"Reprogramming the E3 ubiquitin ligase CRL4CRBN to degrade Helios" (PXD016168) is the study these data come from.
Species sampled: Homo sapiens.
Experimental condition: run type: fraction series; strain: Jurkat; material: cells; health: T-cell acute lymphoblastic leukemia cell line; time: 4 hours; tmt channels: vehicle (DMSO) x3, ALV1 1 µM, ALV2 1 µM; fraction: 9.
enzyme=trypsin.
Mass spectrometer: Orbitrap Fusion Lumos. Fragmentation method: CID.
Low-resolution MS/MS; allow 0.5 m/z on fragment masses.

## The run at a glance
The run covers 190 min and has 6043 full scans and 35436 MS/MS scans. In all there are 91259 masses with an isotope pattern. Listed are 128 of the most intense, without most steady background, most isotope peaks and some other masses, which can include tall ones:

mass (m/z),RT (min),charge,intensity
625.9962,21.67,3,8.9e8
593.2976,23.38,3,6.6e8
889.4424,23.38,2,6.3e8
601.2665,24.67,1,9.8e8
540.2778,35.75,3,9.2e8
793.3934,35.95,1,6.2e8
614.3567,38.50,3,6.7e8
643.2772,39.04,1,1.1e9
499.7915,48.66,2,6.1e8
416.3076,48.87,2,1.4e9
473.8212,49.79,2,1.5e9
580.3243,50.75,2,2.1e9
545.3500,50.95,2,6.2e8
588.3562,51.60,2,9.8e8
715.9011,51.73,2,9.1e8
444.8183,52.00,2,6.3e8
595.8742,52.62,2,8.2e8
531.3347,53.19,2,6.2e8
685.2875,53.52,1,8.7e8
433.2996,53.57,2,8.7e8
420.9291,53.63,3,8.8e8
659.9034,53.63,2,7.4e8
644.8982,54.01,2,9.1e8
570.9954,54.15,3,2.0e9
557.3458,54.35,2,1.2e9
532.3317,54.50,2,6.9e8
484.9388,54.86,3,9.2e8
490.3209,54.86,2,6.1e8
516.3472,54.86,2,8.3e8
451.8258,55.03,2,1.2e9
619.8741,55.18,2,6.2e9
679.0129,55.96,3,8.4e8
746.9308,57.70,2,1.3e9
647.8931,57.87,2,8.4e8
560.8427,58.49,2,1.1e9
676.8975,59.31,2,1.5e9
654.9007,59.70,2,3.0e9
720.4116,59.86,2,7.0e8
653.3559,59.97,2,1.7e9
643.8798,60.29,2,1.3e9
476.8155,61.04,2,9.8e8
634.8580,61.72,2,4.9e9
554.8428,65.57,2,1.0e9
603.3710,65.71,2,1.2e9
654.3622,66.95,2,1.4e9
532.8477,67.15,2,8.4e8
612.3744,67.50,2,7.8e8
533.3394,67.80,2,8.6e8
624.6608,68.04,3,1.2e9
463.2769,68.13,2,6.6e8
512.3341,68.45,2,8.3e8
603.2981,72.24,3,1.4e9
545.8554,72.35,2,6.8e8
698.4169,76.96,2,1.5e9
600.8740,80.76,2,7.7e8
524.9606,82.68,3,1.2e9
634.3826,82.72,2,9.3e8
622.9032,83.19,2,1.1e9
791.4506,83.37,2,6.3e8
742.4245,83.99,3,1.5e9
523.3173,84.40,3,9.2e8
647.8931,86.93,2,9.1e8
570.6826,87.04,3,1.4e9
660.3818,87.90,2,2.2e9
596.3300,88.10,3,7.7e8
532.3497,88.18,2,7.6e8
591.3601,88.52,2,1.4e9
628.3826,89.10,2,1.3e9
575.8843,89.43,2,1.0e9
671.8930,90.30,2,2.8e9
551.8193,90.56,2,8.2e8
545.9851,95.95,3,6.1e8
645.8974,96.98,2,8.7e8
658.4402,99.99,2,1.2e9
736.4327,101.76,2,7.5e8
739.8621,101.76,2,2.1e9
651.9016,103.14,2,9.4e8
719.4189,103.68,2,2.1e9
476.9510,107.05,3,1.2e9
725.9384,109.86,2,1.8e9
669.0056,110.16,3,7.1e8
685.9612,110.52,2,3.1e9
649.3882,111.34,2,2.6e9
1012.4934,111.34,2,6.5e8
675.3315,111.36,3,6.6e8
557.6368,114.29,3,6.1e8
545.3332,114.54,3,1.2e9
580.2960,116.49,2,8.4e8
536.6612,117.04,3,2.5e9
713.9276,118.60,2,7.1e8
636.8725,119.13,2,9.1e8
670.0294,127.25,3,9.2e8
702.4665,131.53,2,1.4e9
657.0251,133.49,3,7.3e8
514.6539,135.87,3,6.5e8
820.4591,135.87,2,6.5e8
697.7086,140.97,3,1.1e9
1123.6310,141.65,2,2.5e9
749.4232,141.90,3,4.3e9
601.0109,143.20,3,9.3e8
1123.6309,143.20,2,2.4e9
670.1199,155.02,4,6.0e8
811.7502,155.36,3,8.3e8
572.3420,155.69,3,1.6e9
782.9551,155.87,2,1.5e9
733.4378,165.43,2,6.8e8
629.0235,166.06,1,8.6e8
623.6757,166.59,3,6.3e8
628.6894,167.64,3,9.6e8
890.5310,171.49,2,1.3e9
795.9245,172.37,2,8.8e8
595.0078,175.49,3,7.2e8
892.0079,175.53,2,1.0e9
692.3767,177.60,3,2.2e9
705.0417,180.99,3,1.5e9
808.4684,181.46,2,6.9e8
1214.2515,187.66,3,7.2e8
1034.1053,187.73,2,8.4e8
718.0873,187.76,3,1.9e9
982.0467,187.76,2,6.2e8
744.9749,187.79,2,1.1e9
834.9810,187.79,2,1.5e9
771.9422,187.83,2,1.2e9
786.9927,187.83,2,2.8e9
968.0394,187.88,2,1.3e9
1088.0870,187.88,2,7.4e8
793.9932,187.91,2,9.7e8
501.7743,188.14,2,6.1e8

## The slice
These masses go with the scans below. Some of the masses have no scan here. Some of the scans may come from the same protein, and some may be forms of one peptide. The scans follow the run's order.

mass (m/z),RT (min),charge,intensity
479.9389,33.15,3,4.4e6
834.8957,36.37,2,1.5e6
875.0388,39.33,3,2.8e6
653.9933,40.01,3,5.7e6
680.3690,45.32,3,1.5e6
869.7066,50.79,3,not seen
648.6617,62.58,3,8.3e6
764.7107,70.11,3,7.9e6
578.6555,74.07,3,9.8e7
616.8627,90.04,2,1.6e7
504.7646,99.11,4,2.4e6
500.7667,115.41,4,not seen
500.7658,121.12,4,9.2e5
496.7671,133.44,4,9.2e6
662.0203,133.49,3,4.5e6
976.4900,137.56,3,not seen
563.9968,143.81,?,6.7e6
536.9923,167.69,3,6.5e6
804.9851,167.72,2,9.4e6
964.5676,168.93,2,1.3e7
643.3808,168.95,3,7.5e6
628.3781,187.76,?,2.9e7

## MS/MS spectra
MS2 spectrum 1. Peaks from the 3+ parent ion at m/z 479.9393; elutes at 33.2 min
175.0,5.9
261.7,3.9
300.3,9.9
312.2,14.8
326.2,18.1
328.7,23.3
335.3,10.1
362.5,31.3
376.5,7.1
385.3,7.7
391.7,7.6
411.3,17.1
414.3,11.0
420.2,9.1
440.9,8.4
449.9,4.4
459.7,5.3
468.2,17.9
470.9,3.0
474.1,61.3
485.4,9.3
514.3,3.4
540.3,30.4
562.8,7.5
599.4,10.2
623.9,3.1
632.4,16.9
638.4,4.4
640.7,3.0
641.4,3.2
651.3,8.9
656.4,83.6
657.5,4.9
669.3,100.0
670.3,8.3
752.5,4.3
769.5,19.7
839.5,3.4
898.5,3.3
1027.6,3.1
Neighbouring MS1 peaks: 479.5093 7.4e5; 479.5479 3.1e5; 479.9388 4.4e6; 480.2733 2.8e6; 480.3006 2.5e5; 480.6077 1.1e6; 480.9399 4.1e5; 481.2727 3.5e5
Annotation:
- 175.0: y1 +R
- 312.2: y2 +H
- 411.3: y3 +V
- 540.3: y4 +E
- 669.3: y5 +E
- 335.3: y5(2+)
- 391.7: y6(2+) +I
- 839.5: y7 +G
- 420.2: y7(2+)
- 414.3: b2 +[+229.1629]-AL
- 485.4: b3 +A
- 599.4: b4 +N
- 300.3: b4(2+)
- 656.4: b5 +G
- 328.7: b5(2+)
- 769.5: b6 +I
- 385.3: b6(2+)
- 898.5: b7 +E
- 449.9: b7(2+)
- 1027.6: b8 +E
- 514.3: b8(2+)
- 632.4: b10(2+) +VH
- 651.3: y5-H2O
- 326.2: y5-H2O(2+)
- 468.2: y8-H2O(2+)
- 638.4: b5-H2O
- 752.5: b6-NH3
- 376.5: b6-H2O(2+)
- 440.9: b7-H2O(2+)
- 474.1: prec-H2O(3+)
- 657.5: b5 isotope
- 670.3: y5 isotope
Ranked matches:
1. [+229.1629]-ALANGIEEVHR (99%)
Source protein: Apolipoprotein L3 (APOL3, O95236)

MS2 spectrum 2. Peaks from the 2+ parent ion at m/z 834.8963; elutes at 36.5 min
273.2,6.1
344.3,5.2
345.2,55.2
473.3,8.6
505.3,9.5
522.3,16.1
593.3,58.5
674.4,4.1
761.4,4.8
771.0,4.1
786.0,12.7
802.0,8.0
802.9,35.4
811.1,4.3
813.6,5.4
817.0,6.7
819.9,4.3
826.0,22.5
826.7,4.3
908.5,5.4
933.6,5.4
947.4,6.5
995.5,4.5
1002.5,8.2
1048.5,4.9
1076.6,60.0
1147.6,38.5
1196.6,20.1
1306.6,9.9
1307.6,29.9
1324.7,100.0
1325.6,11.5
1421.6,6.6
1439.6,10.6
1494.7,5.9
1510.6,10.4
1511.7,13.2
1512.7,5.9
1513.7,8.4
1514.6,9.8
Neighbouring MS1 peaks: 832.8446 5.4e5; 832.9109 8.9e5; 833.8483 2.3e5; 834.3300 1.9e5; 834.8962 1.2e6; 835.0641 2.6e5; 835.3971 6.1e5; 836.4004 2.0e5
Annotation:
- 522.3: y4
- 593.3: y5 +A
- 908.5: y7 +WE
- 995.5: y8 +S
- 1196.6: y11 +GGS
- 1324.7: y12 +Q
- 345.2: b1 +[+229.1629]-N[+0.9840]
- 473.3: b2 +Q
- 674.4: b5 +GGS
- 761.4: b6 +S
- 947.4: b7 +W
- 1076.6: b8 +E
- 1147.6: b9 +A
- 1494.7: b12 +PYS
- 505.3: y4-NH3
- 1306.6: y12-H2O
- 1307.6: y12-NH3
- 1048.5: a8
- 826.0: prec-H2O(2+)
- 1325.6: y12 isotope
Ranked matches:
1. [+229.1629]-N[+0.9840]QGGSSWEAPYSR (98%)
Source protein: DBIRD complex subunit ZNF326 (ZNF326, Q5BKZ1)

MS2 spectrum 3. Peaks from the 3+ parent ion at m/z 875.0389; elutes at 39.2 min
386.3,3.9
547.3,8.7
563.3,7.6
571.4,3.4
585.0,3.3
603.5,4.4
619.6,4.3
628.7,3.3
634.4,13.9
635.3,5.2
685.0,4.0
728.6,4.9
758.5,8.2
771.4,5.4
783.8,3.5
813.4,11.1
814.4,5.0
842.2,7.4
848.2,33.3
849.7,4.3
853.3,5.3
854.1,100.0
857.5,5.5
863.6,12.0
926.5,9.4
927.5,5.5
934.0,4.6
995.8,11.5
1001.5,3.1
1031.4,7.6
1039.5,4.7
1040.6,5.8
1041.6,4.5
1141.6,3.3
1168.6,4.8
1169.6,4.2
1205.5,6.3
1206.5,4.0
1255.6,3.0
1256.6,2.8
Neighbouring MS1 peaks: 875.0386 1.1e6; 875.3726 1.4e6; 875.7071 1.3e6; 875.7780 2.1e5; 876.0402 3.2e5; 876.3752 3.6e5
Annotation:
- 547.3: y7
- 634.4: y8 +S
- 771.4: y9 +H
- 386.3: y9(2+)
- 1001.5: y11 +DN[+0.9840]
- 1205.5: y13 +GM[+15.9949]
- 603.5: y13(2+)
- 685.0: y14(2+) +Y
- 728.6: y15(2+) +S
- 563.3: b3 +[+229.1629]-SMD
- 813.4: b5 +SY
- 926.5: b6 +L
- 1040.6: b7 +N
- 1168.6: b8 +Q
- 1255.6: b9 +S
- 995.8: b15(2+)
- 635.3: y8 isotope
- 814.4: b5 isotope
- 927.5: b6 isotope
- 1041.6: b7 isotope
- 1169.6: b8 isotope
- 1206.5: y13 isotope
- 1256.6: b9 isotope
Ranked matches:
1. [+229.1629]-SMDSYLNQSYGM[+15.9949]DN[+0.9840]HSGGGGGSR (95%)
Source protein: DBIRD complex subunit ZNF326 (ZNF326, Q5BKZ1)

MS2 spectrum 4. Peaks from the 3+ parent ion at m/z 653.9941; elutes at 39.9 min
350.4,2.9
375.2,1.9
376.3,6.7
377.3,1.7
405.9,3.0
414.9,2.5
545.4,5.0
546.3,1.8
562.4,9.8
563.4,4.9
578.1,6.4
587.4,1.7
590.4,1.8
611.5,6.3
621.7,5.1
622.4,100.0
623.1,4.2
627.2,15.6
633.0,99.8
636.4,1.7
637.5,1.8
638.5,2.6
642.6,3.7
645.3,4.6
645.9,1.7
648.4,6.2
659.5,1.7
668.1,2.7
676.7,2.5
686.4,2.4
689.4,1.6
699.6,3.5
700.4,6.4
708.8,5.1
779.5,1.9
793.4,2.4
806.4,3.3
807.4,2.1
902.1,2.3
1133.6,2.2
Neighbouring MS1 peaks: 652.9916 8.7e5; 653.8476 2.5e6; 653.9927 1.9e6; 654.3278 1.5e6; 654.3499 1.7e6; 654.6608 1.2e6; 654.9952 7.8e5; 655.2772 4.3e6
Annotation:
- 376.3: y1 +K[+229.1629]
- 562.4: y2 +W
- 350.4: y3(2+) +H
- 414.9: y4(2+) +E
- 578.1: y7(2+) +PND
- 806.4: b5
- 622.4: b9-H2O(2+)
- 377.3: y1 isotope
- 563.4: y2 isotope
- 807.4: b5 isotope
Ranked matches:
1. [+229.1629]-SLDNM[+15.9949]PNDEHWK[+229.1629] (90%)
Source protein: F-box only protein 33 (FBXO33, Q7Z6M2)

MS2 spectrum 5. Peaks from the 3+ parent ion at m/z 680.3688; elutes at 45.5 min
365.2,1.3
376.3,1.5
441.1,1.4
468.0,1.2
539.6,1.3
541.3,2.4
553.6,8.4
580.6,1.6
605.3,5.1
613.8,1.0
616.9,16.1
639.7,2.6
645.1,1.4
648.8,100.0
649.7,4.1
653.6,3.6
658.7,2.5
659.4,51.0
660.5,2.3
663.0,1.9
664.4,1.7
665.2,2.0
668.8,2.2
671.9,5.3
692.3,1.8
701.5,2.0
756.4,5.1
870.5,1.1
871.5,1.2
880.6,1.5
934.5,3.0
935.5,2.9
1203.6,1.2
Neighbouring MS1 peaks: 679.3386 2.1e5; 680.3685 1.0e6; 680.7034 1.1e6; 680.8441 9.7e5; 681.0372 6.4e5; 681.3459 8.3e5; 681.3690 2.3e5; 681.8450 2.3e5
Annotation:
- 934.5: y8
- 553.6: b9(2+)
- 659.4: b11(2+) +PD
- 605.3: y5-H2O
Ranked matches:
1. [+229.1629]-RGPGVPSPQPDVTM[+15.9949]LSR (90%)
Source protein: Biogenesis of lysosome-related organelles complex 1 subunit 1 (BLOC1S1, P78537)

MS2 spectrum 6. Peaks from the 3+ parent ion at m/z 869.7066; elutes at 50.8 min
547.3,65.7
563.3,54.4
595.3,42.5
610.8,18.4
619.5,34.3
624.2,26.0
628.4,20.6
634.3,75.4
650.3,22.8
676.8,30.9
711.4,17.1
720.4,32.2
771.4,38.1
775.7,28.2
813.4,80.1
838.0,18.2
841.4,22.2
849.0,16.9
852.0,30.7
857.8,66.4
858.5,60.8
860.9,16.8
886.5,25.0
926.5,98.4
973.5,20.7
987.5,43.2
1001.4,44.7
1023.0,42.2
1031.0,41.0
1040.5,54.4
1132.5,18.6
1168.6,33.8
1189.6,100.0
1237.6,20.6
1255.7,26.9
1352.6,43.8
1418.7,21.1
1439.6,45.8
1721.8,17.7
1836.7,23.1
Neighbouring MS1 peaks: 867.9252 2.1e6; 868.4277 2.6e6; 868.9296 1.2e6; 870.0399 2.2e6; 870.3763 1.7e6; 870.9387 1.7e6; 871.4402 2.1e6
Against scan 3, this peptide measures about 16.00 Da lighter. Recurring here: that scan's b6, b7, b8, b9, y7, y8, y9 and y11. Moved by the same mass, divided by the ion's charge: that scan's b15(2+) to 987.5, y13 to 1189.6, y13(2+) to 595.3, y14(2+) to 676.8, y15(2+) to 720.4.
Annotation:
- 547.3: y7
- 634.3: y8 +S
- 771.4: y9 +H
- 886.5: y10 +N[+0.9840]
- 1001.4: y11 +D
- 1132.5: y12 +M
- 1189.6: y13 +G
- 595.3: y13(2+)
- 1352.6: y14 +Y
- 676.8: y14(2+)
- 1439.6: y15 +S
- 720.4: y15(2+)
- 841.4: y17(2+) +NQ
- 1023.0: y20(2+) +SYL
- 563.3: b3 +[+229.1629]-SMD
- 650.3: b4 +S
- 813.4: b5 +Y
- 926.5: b6 +L
- 1040.5: b7 +N
- 1168.6: b8 +Q
- 1255.7: b9 +S
- 628.4: b9(2+)
- 1418.7: b10 +Y
- 1721.8: b13 +GMD
- 1836.7: b14 +N[+0.9840]
- 987.5: b15(2+) +H
- 1031.0: b16(2+) +S
- 711.4: y15-H2O(2+)
- 1237.6: b9-H2O
Ranked matches:
1. [+229.1629]-SMDSYLNQSYGMDN[+0.9840]HSGGGGGSR (99%)
Source protein: DBIRD complex subunit ZNF326 (ZNF326, Q5BKZ1)

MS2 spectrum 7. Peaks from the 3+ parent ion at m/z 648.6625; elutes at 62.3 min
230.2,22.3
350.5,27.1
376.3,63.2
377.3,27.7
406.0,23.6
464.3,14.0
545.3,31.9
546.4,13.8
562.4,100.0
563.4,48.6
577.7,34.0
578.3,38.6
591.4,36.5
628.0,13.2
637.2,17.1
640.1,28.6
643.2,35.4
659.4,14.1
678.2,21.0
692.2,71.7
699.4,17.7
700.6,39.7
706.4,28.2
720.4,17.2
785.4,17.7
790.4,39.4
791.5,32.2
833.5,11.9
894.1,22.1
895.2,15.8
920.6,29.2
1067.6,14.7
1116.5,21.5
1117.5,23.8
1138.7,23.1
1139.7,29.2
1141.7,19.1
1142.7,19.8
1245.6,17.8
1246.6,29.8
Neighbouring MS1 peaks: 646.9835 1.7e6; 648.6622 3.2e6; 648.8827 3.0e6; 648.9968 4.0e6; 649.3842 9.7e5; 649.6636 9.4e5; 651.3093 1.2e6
Against scan 4, this peptide measures about 15.99 Da lighter. Shared peaks include that scan's y1, y2, y3(2+) and y7(2+). Moved by the same mass: scan 4's b5 to 790.4.
Annotation:
- 376.3: y1 +K[+229.1629]
- 562.4: y2 +W
- 699.4: y3 +H
- 350.5: y3(2+)
- 577.7: y7(2+)
- 700.6: y9(2+) +NM
- 545.3: b3 +[+229.1629]-SLD
- 659.4: b4 +N
- 790.4: b5 +M
- 1116.5: b8 +PND
- 1245.6: b9 +E
- 692.2: b10(2+) +H
- 546.4: b3 isotope
- 563.4: y2 isotope
Ranked matches:
1. [+229.1629]-SLDNMPNDEHWK[+229.1629] (99%)
Source protein: F-box only protein 33 (FBXO33, Q7Z6M2)

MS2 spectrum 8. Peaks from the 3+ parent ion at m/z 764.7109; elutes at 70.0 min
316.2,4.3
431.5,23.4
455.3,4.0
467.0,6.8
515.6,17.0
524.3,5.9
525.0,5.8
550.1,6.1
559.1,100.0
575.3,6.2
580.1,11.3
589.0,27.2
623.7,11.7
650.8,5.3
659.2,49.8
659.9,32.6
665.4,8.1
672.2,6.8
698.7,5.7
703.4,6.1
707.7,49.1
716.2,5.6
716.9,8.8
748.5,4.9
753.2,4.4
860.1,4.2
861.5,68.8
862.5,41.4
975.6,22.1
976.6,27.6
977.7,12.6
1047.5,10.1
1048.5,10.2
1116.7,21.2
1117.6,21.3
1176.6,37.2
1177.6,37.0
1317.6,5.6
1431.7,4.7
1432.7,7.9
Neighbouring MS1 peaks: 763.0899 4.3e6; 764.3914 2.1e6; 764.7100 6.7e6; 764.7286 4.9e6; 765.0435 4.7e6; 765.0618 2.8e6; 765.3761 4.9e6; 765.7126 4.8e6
Annotation:
- 665.4: y3 +C[+57.0215]EK[+229.1629]
- 467.0: y6(2+) +APV
- 1116.7: y8 +PS
- 559.1: y8(2+)
- 623.7: y9(2+) +E
- 575.3: b3 +[+229.1629]-C[+57.0215]NA
- 703.4: b4 +Q
- 1047.5: b7 +GTW
- 524.3: b7(2+)
- 1176.6: b8 +E
- 589.0: b8(2+)
- 550.1: y8-H2O(2+)
- 580.1: b8-H2O(2+)
- 431.5: y5(2+) or b6(2+)
- 707.7: b11-H2O(2+) or y10-H2O(2+)
- 861.5: y5 or b6
Ranked matches:
1. [+229.1629]-C[+57.0215]NAQGTWEPSAPVC[+57.0215]EK[+229.1629] (99%)
Source protein: Complement receptor type 2 (CR2, P20023)

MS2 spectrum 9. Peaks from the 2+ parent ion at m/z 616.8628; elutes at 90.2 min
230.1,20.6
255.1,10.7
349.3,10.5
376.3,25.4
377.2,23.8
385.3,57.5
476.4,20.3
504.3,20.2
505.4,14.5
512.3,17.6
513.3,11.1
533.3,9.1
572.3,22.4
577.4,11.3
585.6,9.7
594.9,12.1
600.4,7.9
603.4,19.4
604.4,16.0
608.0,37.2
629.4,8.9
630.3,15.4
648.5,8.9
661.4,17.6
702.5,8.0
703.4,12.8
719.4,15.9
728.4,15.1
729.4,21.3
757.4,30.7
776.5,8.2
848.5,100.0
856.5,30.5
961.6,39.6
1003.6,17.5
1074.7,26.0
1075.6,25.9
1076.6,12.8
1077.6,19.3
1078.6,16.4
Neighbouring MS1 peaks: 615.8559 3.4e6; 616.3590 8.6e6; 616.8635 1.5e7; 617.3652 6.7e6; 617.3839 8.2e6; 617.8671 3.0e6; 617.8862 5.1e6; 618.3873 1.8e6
Annotation:
- 385.3: y3 +LPR
- 757.4: y7
- 856.5: y8 +V
- 377.2: b1 +[+229.1629]-F
- 476.4: b2 +V
- 577.4: b3 +T
- 648.5: b4 +A
- 719.4: b5 +A
- 848.5: b6 +E
- 961.6: b7 +L
- 255.1: y2-NH3
- 630.3: b4-H2O
- 349.3: a1
- 608.0: prec-H2O(2+)
Ranked matches:
1. [+229.1629]-FVTAAELPR (99%)
Source protein: Apolipoprotein L3 (APOL3, O95236)

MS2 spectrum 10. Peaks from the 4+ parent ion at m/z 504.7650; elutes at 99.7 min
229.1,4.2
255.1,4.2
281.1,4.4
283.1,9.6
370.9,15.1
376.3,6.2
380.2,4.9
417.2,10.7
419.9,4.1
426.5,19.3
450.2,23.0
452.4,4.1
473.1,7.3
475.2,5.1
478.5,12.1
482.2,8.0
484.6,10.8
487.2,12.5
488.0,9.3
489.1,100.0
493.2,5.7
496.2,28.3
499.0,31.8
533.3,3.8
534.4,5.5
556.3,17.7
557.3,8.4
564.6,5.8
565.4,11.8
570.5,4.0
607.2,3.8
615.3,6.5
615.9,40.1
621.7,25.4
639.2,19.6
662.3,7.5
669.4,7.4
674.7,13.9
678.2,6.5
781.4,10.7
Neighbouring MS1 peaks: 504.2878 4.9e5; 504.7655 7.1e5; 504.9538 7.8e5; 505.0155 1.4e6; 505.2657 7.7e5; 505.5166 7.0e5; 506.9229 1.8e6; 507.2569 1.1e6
Annotation:
- 556.3: y4
- 669.4: y5 +L
- 496.2: y8(2+) +LHA
- 564.6: y9(2+) +H
- 621.7: y10(2+) +N
- 678.2: y11(2+) +I
- 533.3: b3 +[+229.1629]-VGM[+15.9949]
- 662.3: b4 +E
- 570.5: b8(2+)
- 639.2: b9(2+) +H
- 426.5: b9(3+)
- 674.7: b10(2+) +A
- 450.2: b10(3+)
- 557.3: y4 isotope
Ranked matches:
1. [+229.1629]-VGM[+15.9949]EINHLHALFM[+15.9949]SR (99%)
Source protein: SEC23-interacting protein (SEC23IP, Q9Y6Y8)

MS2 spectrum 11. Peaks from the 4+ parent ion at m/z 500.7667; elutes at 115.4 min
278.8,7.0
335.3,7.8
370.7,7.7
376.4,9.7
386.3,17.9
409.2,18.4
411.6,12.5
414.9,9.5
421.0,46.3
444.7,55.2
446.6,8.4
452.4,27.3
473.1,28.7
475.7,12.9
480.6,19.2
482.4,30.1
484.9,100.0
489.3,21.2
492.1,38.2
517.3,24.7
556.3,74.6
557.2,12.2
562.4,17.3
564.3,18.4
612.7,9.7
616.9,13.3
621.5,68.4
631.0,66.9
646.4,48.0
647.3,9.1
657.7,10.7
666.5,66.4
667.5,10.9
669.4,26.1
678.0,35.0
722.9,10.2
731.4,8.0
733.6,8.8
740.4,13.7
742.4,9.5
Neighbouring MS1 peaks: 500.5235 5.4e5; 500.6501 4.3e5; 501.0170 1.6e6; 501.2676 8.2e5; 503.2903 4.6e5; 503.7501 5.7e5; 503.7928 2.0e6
Compared with scan 10, this peptide measures about 15.99 Da lighter. The peaks in common include scan 10's y4, y5, y9(2+), y10(2+) and y11(2+). Moved by the same mass, divided by the ion's charge: that scan's b3 to 517.3, b4 to 646.4, b8(2+) to 562.4, b9(2+) to 631.0, b9(3+) to 421.0.
Annotation:
- 409.2: y3 +M[+15.9949]SR
- 556.3: y4 +F
- 278.8: y4(2+)
- 669.4: y5 +L
- 335.3: y5(2+)
- 740.4: y6 +A
- 370.7: y6(2+)
- 564.3: y9(2+) +HLH
- 621.5: y10(2+) +N
- 678.0: y11(2+) +I
- 742.4: y12(2+) +E
- 386.3: b2 +[+229.1629]-VG
- 517.3: b3 +M
- 646.4: b4 +E
- 562.4: b8(2+)
- 631.0: b9(2+) +H
- 421.0: b9(3+)
- 666.5: b10(2+) +A
- 444.7: b10(3+)
- 722.9: b11(2+) +L
- 482.4: b11(3+)
- 489.3: a3
- 731.4: a5
- 557.2: y4 isotope
- 647.3: b4 isotope
Ranked matches:
1. [+229.1629]-VGMEINHLHALFM[+15.9949]SR (99%)
Source protein: SEC23-interacting protein (SEC23IP, Q9Y6Y8)

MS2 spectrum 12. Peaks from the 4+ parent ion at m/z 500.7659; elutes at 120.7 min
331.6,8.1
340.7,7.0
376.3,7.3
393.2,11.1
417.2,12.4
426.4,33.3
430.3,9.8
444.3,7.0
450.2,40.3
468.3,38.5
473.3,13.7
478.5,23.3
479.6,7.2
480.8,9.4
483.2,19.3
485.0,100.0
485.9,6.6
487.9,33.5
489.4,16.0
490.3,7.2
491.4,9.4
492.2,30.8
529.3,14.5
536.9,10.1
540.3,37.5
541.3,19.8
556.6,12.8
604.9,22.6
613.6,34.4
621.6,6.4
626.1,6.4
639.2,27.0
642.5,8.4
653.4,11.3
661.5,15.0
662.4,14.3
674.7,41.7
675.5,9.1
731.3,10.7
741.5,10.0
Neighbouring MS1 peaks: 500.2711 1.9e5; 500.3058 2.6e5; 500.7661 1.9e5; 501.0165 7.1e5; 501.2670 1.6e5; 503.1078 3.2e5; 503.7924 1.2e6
Relative to scan 10, the neutral mass is about 16.00 Da lighter. Recurring here: scan 10's b9(2+), b9(3+), b10(2+) and b10(3+). Shifted by that mass, divided by the ion's charge: scan 10's y4 to 540.3, y5 to 653.4, y9(2+) to 556.6, y10(2+) to 613.6.
Annotation:
- 393.2: y3 +MSR
- 540.3: y4 +F
- 653.4: y5 +L
- 556.6: y9(2+)
- 613.6: y10(2+) +N
- 639.2: b9(2+)
- 426.4: b9(3+)
- 674.7: b10(2+) +A
- 450.2: b10(3+)
- 731.3: b11(2+) +L
- 536.9: b12(3+) +F
- 376.3: y3-NH3
- 487.9: y8(2+) or b11(3+)
Ranked matches:
1. [+229.1629]-VGM[+15.9949]EINHLHALFMSR (99%)
Source protein: SEC23-interacting protein (SEC23IP, Q9Y6Y8)

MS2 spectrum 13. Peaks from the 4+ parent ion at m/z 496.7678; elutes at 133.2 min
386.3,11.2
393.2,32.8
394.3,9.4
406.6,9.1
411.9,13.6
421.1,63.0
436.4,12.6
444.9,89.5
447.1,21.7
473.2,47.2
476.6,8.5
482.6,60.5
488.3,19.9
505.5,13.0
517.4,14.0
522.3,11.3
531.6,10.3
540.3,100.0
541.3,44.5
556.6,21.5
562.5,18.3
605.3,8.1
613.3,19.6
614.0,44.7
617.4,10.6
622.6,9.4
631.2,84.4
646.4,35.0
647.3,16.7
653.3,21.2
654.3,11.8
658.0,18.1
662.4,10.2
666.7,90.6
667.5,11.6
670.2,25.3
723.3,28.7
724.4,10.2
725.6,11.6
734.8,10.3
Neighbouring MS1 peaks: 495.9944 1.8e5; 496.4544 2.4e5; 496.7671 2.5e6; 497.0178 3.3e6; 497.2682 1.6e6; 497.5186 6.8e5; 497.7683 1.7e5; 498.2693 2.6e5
Relative to scan 12, the neutral mass is about 15.99 Da lighter. Recurring here: that scan's y3, y4, y5, y9(2+) and y10(2+). Moved by the same mass, divided by the ion's charge: scan 12's b9(2+) to 631.2, b9(3+) to 421.1, b10(2+) to 666.7, b10(3+) to 444.9.
Annotation:
- 393.2: y3 +MSR
- 540.3: y4 +F
- 653.3: y5 +L
- 724.4: y6 +A
- 556.6: y9(2+) +HLH
- 613.3: y10(2+) +N
- 670.2: y11(2+) +I
- 386.3: b2 +[+229.1629]-VG
- 517.4: b3 +M
- 646.4: b4 +E
- 562.5: b8(2+)
- 631.2: b9(2+) +H
- 421.1: b9(3+)
- 666.7: b10(2+) +A
- 444.9: b10(3+)
- 482.6: b11(3+) +L
- 522.3: y4-H2O
- 394.3: y3 isotope
- 541.3: y4 isotope
- 647.3: b4 isotope
- 654.3: y5 isotope
Ranked matches:
1. [+229.1629]-VGMEINHLHALFMSR (99%)
Source protein: SEC23-interacting protein (SEC23IP, Q9Y6Y8)

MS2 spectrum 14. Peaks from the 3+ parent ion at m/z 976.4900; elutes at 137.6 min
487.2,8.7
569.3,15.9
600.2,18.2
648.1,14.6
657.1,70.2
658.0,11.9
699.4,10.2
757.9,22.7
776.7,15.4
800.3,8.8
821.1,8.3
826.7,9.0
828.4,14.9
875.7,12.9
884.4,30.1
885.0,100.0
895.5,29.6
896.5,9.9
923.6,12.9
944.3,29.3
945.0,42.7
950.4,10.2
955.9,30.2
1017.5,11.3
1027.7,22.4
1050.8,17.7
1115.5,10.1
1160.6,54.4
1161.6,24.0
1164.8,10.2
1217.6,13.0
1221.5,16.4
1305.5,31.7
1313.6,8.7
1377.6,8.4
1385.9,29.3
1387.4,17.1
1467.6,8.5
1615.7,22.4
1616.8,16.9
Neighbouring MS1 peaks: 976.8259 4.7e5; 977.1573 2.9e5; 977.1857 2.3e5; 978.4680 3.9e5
Annotation:
- 569.3: y5
- 895.5: y8 +PTQ
- 657.1: y11(2+) +NFR
- 884.4: y16(2+)
- 1050.8: y19(2+) +GC[+57.0215]D
- 1164.8: y21(2+) +VE
- 776.7: y21(3+)
- 1221.5: y22(2+) +L
- 487.2: b3 +[+229.1629]-GAE
- 600.2: b4 +L
- 699.4: b5 +V
- 828.4: b6 +E
- 1160.6: b9 +GC[+57.0215]D
- 1217.6: b10 +G
- 1615.7: b14
- 1377.6: b24(2+)
- 1467.6: y13-NH3
- 1017.5: a8 or b17(2+)
- 896.5: y8 isotope
- 1161.6: b9 isotope
- 1616.8: b14 isotope
Ranked matches:
1. [+229.1629]-GAELVEGC[+57.0215]DGILGDNFRPTQPLSD[-18.0106]R (20%)
2. [+229.1629]-GAELVEGC[+57.0215]DGILGDNFRPTQPLS[-18.0106]DR (15%)
Source protein: Carbonic anhydrase-related protein (CA8, P35219), if the peptide is right

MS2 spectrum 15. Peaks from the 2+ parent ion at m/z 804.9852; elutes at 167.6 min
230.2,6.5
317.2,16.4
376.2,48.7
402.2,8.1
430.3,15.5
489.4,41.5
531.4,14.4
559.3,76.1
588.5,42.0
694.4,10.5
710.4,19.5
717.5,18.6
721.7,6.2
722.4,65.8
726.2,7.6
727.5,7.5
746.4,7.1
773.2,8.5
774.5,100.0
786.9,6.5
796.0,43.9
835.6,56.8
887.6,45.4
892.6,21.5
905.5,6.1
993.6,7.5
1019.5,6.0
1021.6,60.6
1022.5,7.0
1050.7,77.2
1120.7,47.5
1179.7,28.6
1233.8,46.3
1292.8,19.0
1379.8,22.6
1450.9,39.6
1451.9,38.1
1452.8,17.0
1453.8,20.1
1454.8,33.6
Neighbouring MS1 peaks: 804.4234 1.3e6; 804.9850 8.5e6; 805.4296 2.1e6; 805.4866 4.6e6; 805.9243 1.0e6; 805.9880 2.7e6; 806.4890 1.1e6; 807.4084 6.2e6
Annotation:
- 376.2: y1 +K[+229.1629]
- 489.4: y2 +L
- 588.5: y3 +V
- 717.5: y4 +E
- 774.5: y5 +G
- 887.6: y6 +L
- 1050.7: y7 +Y
- 1179.7: y8 +E
- 1292.8: y9 +L
- 317.2: b1 +[+229.1629]-S
- 430.3: b2 +L
- 559.3: b3 +E
- 722.4: b4 +Y
- 835.6: b5 +L
- 892.6: b6 +G
- 1021.6: b7 +E
- 1120.7: b8 +V
- 1233.8: b9 +L
- 402.2: a2
- 531.4: a3
- 694.4: a4
- 993.6: a7
- 796.0: prec-H2O(2+)
- 1022.5: b7 isotope
Ranked matches:
1. [+229.1629]-SLEYLGEVLK[+229.1629] (99%)
Source protein: Protein MMS22-like (MMS22L, Q6ZRQ5)

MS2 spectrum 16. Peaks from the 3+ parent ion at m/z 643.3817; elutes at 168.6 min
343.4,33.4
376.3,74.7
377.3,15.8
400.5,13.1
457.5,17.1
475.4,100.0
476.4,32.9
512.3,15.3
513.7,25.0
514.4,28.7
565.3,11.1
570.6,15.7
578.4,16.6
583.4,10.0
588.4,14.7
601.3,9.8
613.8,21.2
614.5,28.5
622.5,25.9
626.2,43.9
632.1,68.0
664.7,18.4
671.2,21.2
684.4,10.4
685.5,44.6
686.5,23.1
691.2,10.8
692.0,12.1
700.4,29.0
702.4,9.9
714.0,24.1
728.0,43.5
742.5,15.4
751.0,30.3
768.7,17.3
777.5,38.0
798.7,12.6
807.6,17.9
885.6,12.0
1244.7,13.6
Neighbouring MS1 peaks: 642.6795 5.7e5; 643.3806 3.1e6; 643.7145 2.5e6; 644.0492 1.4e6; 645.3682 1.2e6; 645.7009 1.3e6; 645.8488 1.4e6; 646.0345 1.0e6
Annotation:
- 376.3: y1 +K[+229.1629]
- 475.4: y2 +V
- 588.4: y3 +I
- 685.5: y4 +P
- 343.4: y4(2+)
- 400.5: y5(2+) +N
- 570.6: y8(2+) +ILN
- 664.7: y10(2+) +TS
- 700.4: y11(2+) +A
- 601.3: b6
- 702.4: b7 +T
- 565.3: b11(2+)
- 622.5: b12(2+) +N
- 671.2: b13(2+) +P
- 691.2: y11-H2O(2+)
- 512.3: b5-H2O
- 583.4: b6-H2O
- 684.4: b7-H2O
- 457.5: y6(2+) or y2-H2O
- 377.3: y1 isotope
- 476.4: y2 isotope
- 686.5: y4 isotope
Ranked matches:
1. ESVLTATSILNNPIVK[+229.1629] (99%)
Source protein: DBIRD complex subunit ZNF326 (ZNF326, Q5BKZ1)

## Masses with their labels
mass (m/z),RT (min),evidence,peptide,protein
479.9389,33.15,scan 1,[+229.1629]-ALANGIEEVHR,APOL3
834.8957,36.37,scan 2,[+229.1629]-N[+0.9840]QGGSSWEAPYSR,ZNF326
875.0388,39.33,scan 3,[+229.1629]-SMDSYLNQSYGM[+15.9949]DN[+0.9840]HSGGGGGSR,ZNF326
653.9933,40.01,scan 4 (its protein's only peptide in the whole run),[+229.1629]-SLDNM[+15.9949]PNDEHWK[+229.1629],FBXO33 (rests on one peptide)
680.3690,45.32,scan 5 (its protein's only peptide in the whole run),[+229.1629]-RGPGVPSPQPDVTM[+15.9949]LSR,BLOC1S1 (rests on one peptide)
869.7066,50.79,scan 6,[+229.1629]-SMDSYLNQSYGMDN[+0.9840]HSGGGGGSR,ZNF326
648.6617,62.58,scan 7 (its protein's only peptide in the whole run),[+229.1629]-SLDNMPNDEHWK[+229.1629],FBXO33 (rests on one peptide)
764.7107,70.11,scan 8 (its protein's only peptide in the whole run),[+229.1629]-C[+57.0215]NAQGTWEPSAPVC[+57.0215]EK[+229.1629],CR2 (rests on one peptide)
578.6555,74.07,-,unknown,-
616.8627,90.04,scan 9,[+229.1629]-FVTAAELPR,APOL3
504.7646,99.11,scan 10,[+229.1629]-VGM[+15.9949]EINHLHALFM[+15.9949]SR,SEC23IP
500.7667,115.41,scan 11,[+229.1629]-VGMEINHLHALFM[+15.9949]SR,SEC23IP
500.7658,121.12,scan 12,[+229.1629]-VGM[+15.9949]EINHLHALFMSR,SEC23IP
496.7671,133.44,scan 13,[+229.1629]-VGMEINHLHALFMSR,SEC23IP
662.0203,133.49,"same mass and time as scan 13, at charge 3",[+229.1629]-VGMEINHLHALFMSR,SEC23IP
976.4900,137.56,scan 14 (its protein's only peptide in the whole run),[+229.1629]-GAELVEGC[+57.0215]DGILGDNFRPTQPLSD[-18.0106]R (only a guess),"CA8, if the peptide is right (rests on one peptide)"
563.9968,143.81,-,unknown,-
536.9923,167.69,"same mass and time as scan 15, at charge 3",[+229.1629]-SLEYLGEVLK[+229.1629],MMS22L
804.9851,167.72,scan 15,[+229.1629]-SLEYLGEVLK[+229.1629],MMS22L
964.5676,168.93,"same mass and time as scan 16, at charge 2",ESVLTATSILNNPIVK[+229.1629],ZNF326
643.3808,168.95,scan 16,ESVLTATSILNNPIVK[+229.1629],ZNF326
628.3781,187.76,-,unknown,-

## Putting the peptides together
- Scans 1 and 9: 2 peptides of Apolipoprotein L3 (APOL3, O95236). These scans cover residues 109-117 and 172-182 of its 402 residues.
- Scans 2, 3, 6 and 16: 3 peptides of DBIRD complex subunit ZNF326 (ZNF326, Q5BKZ1). These scans cover residues 48-70, 126-138 and 444-459 of its 582 residues.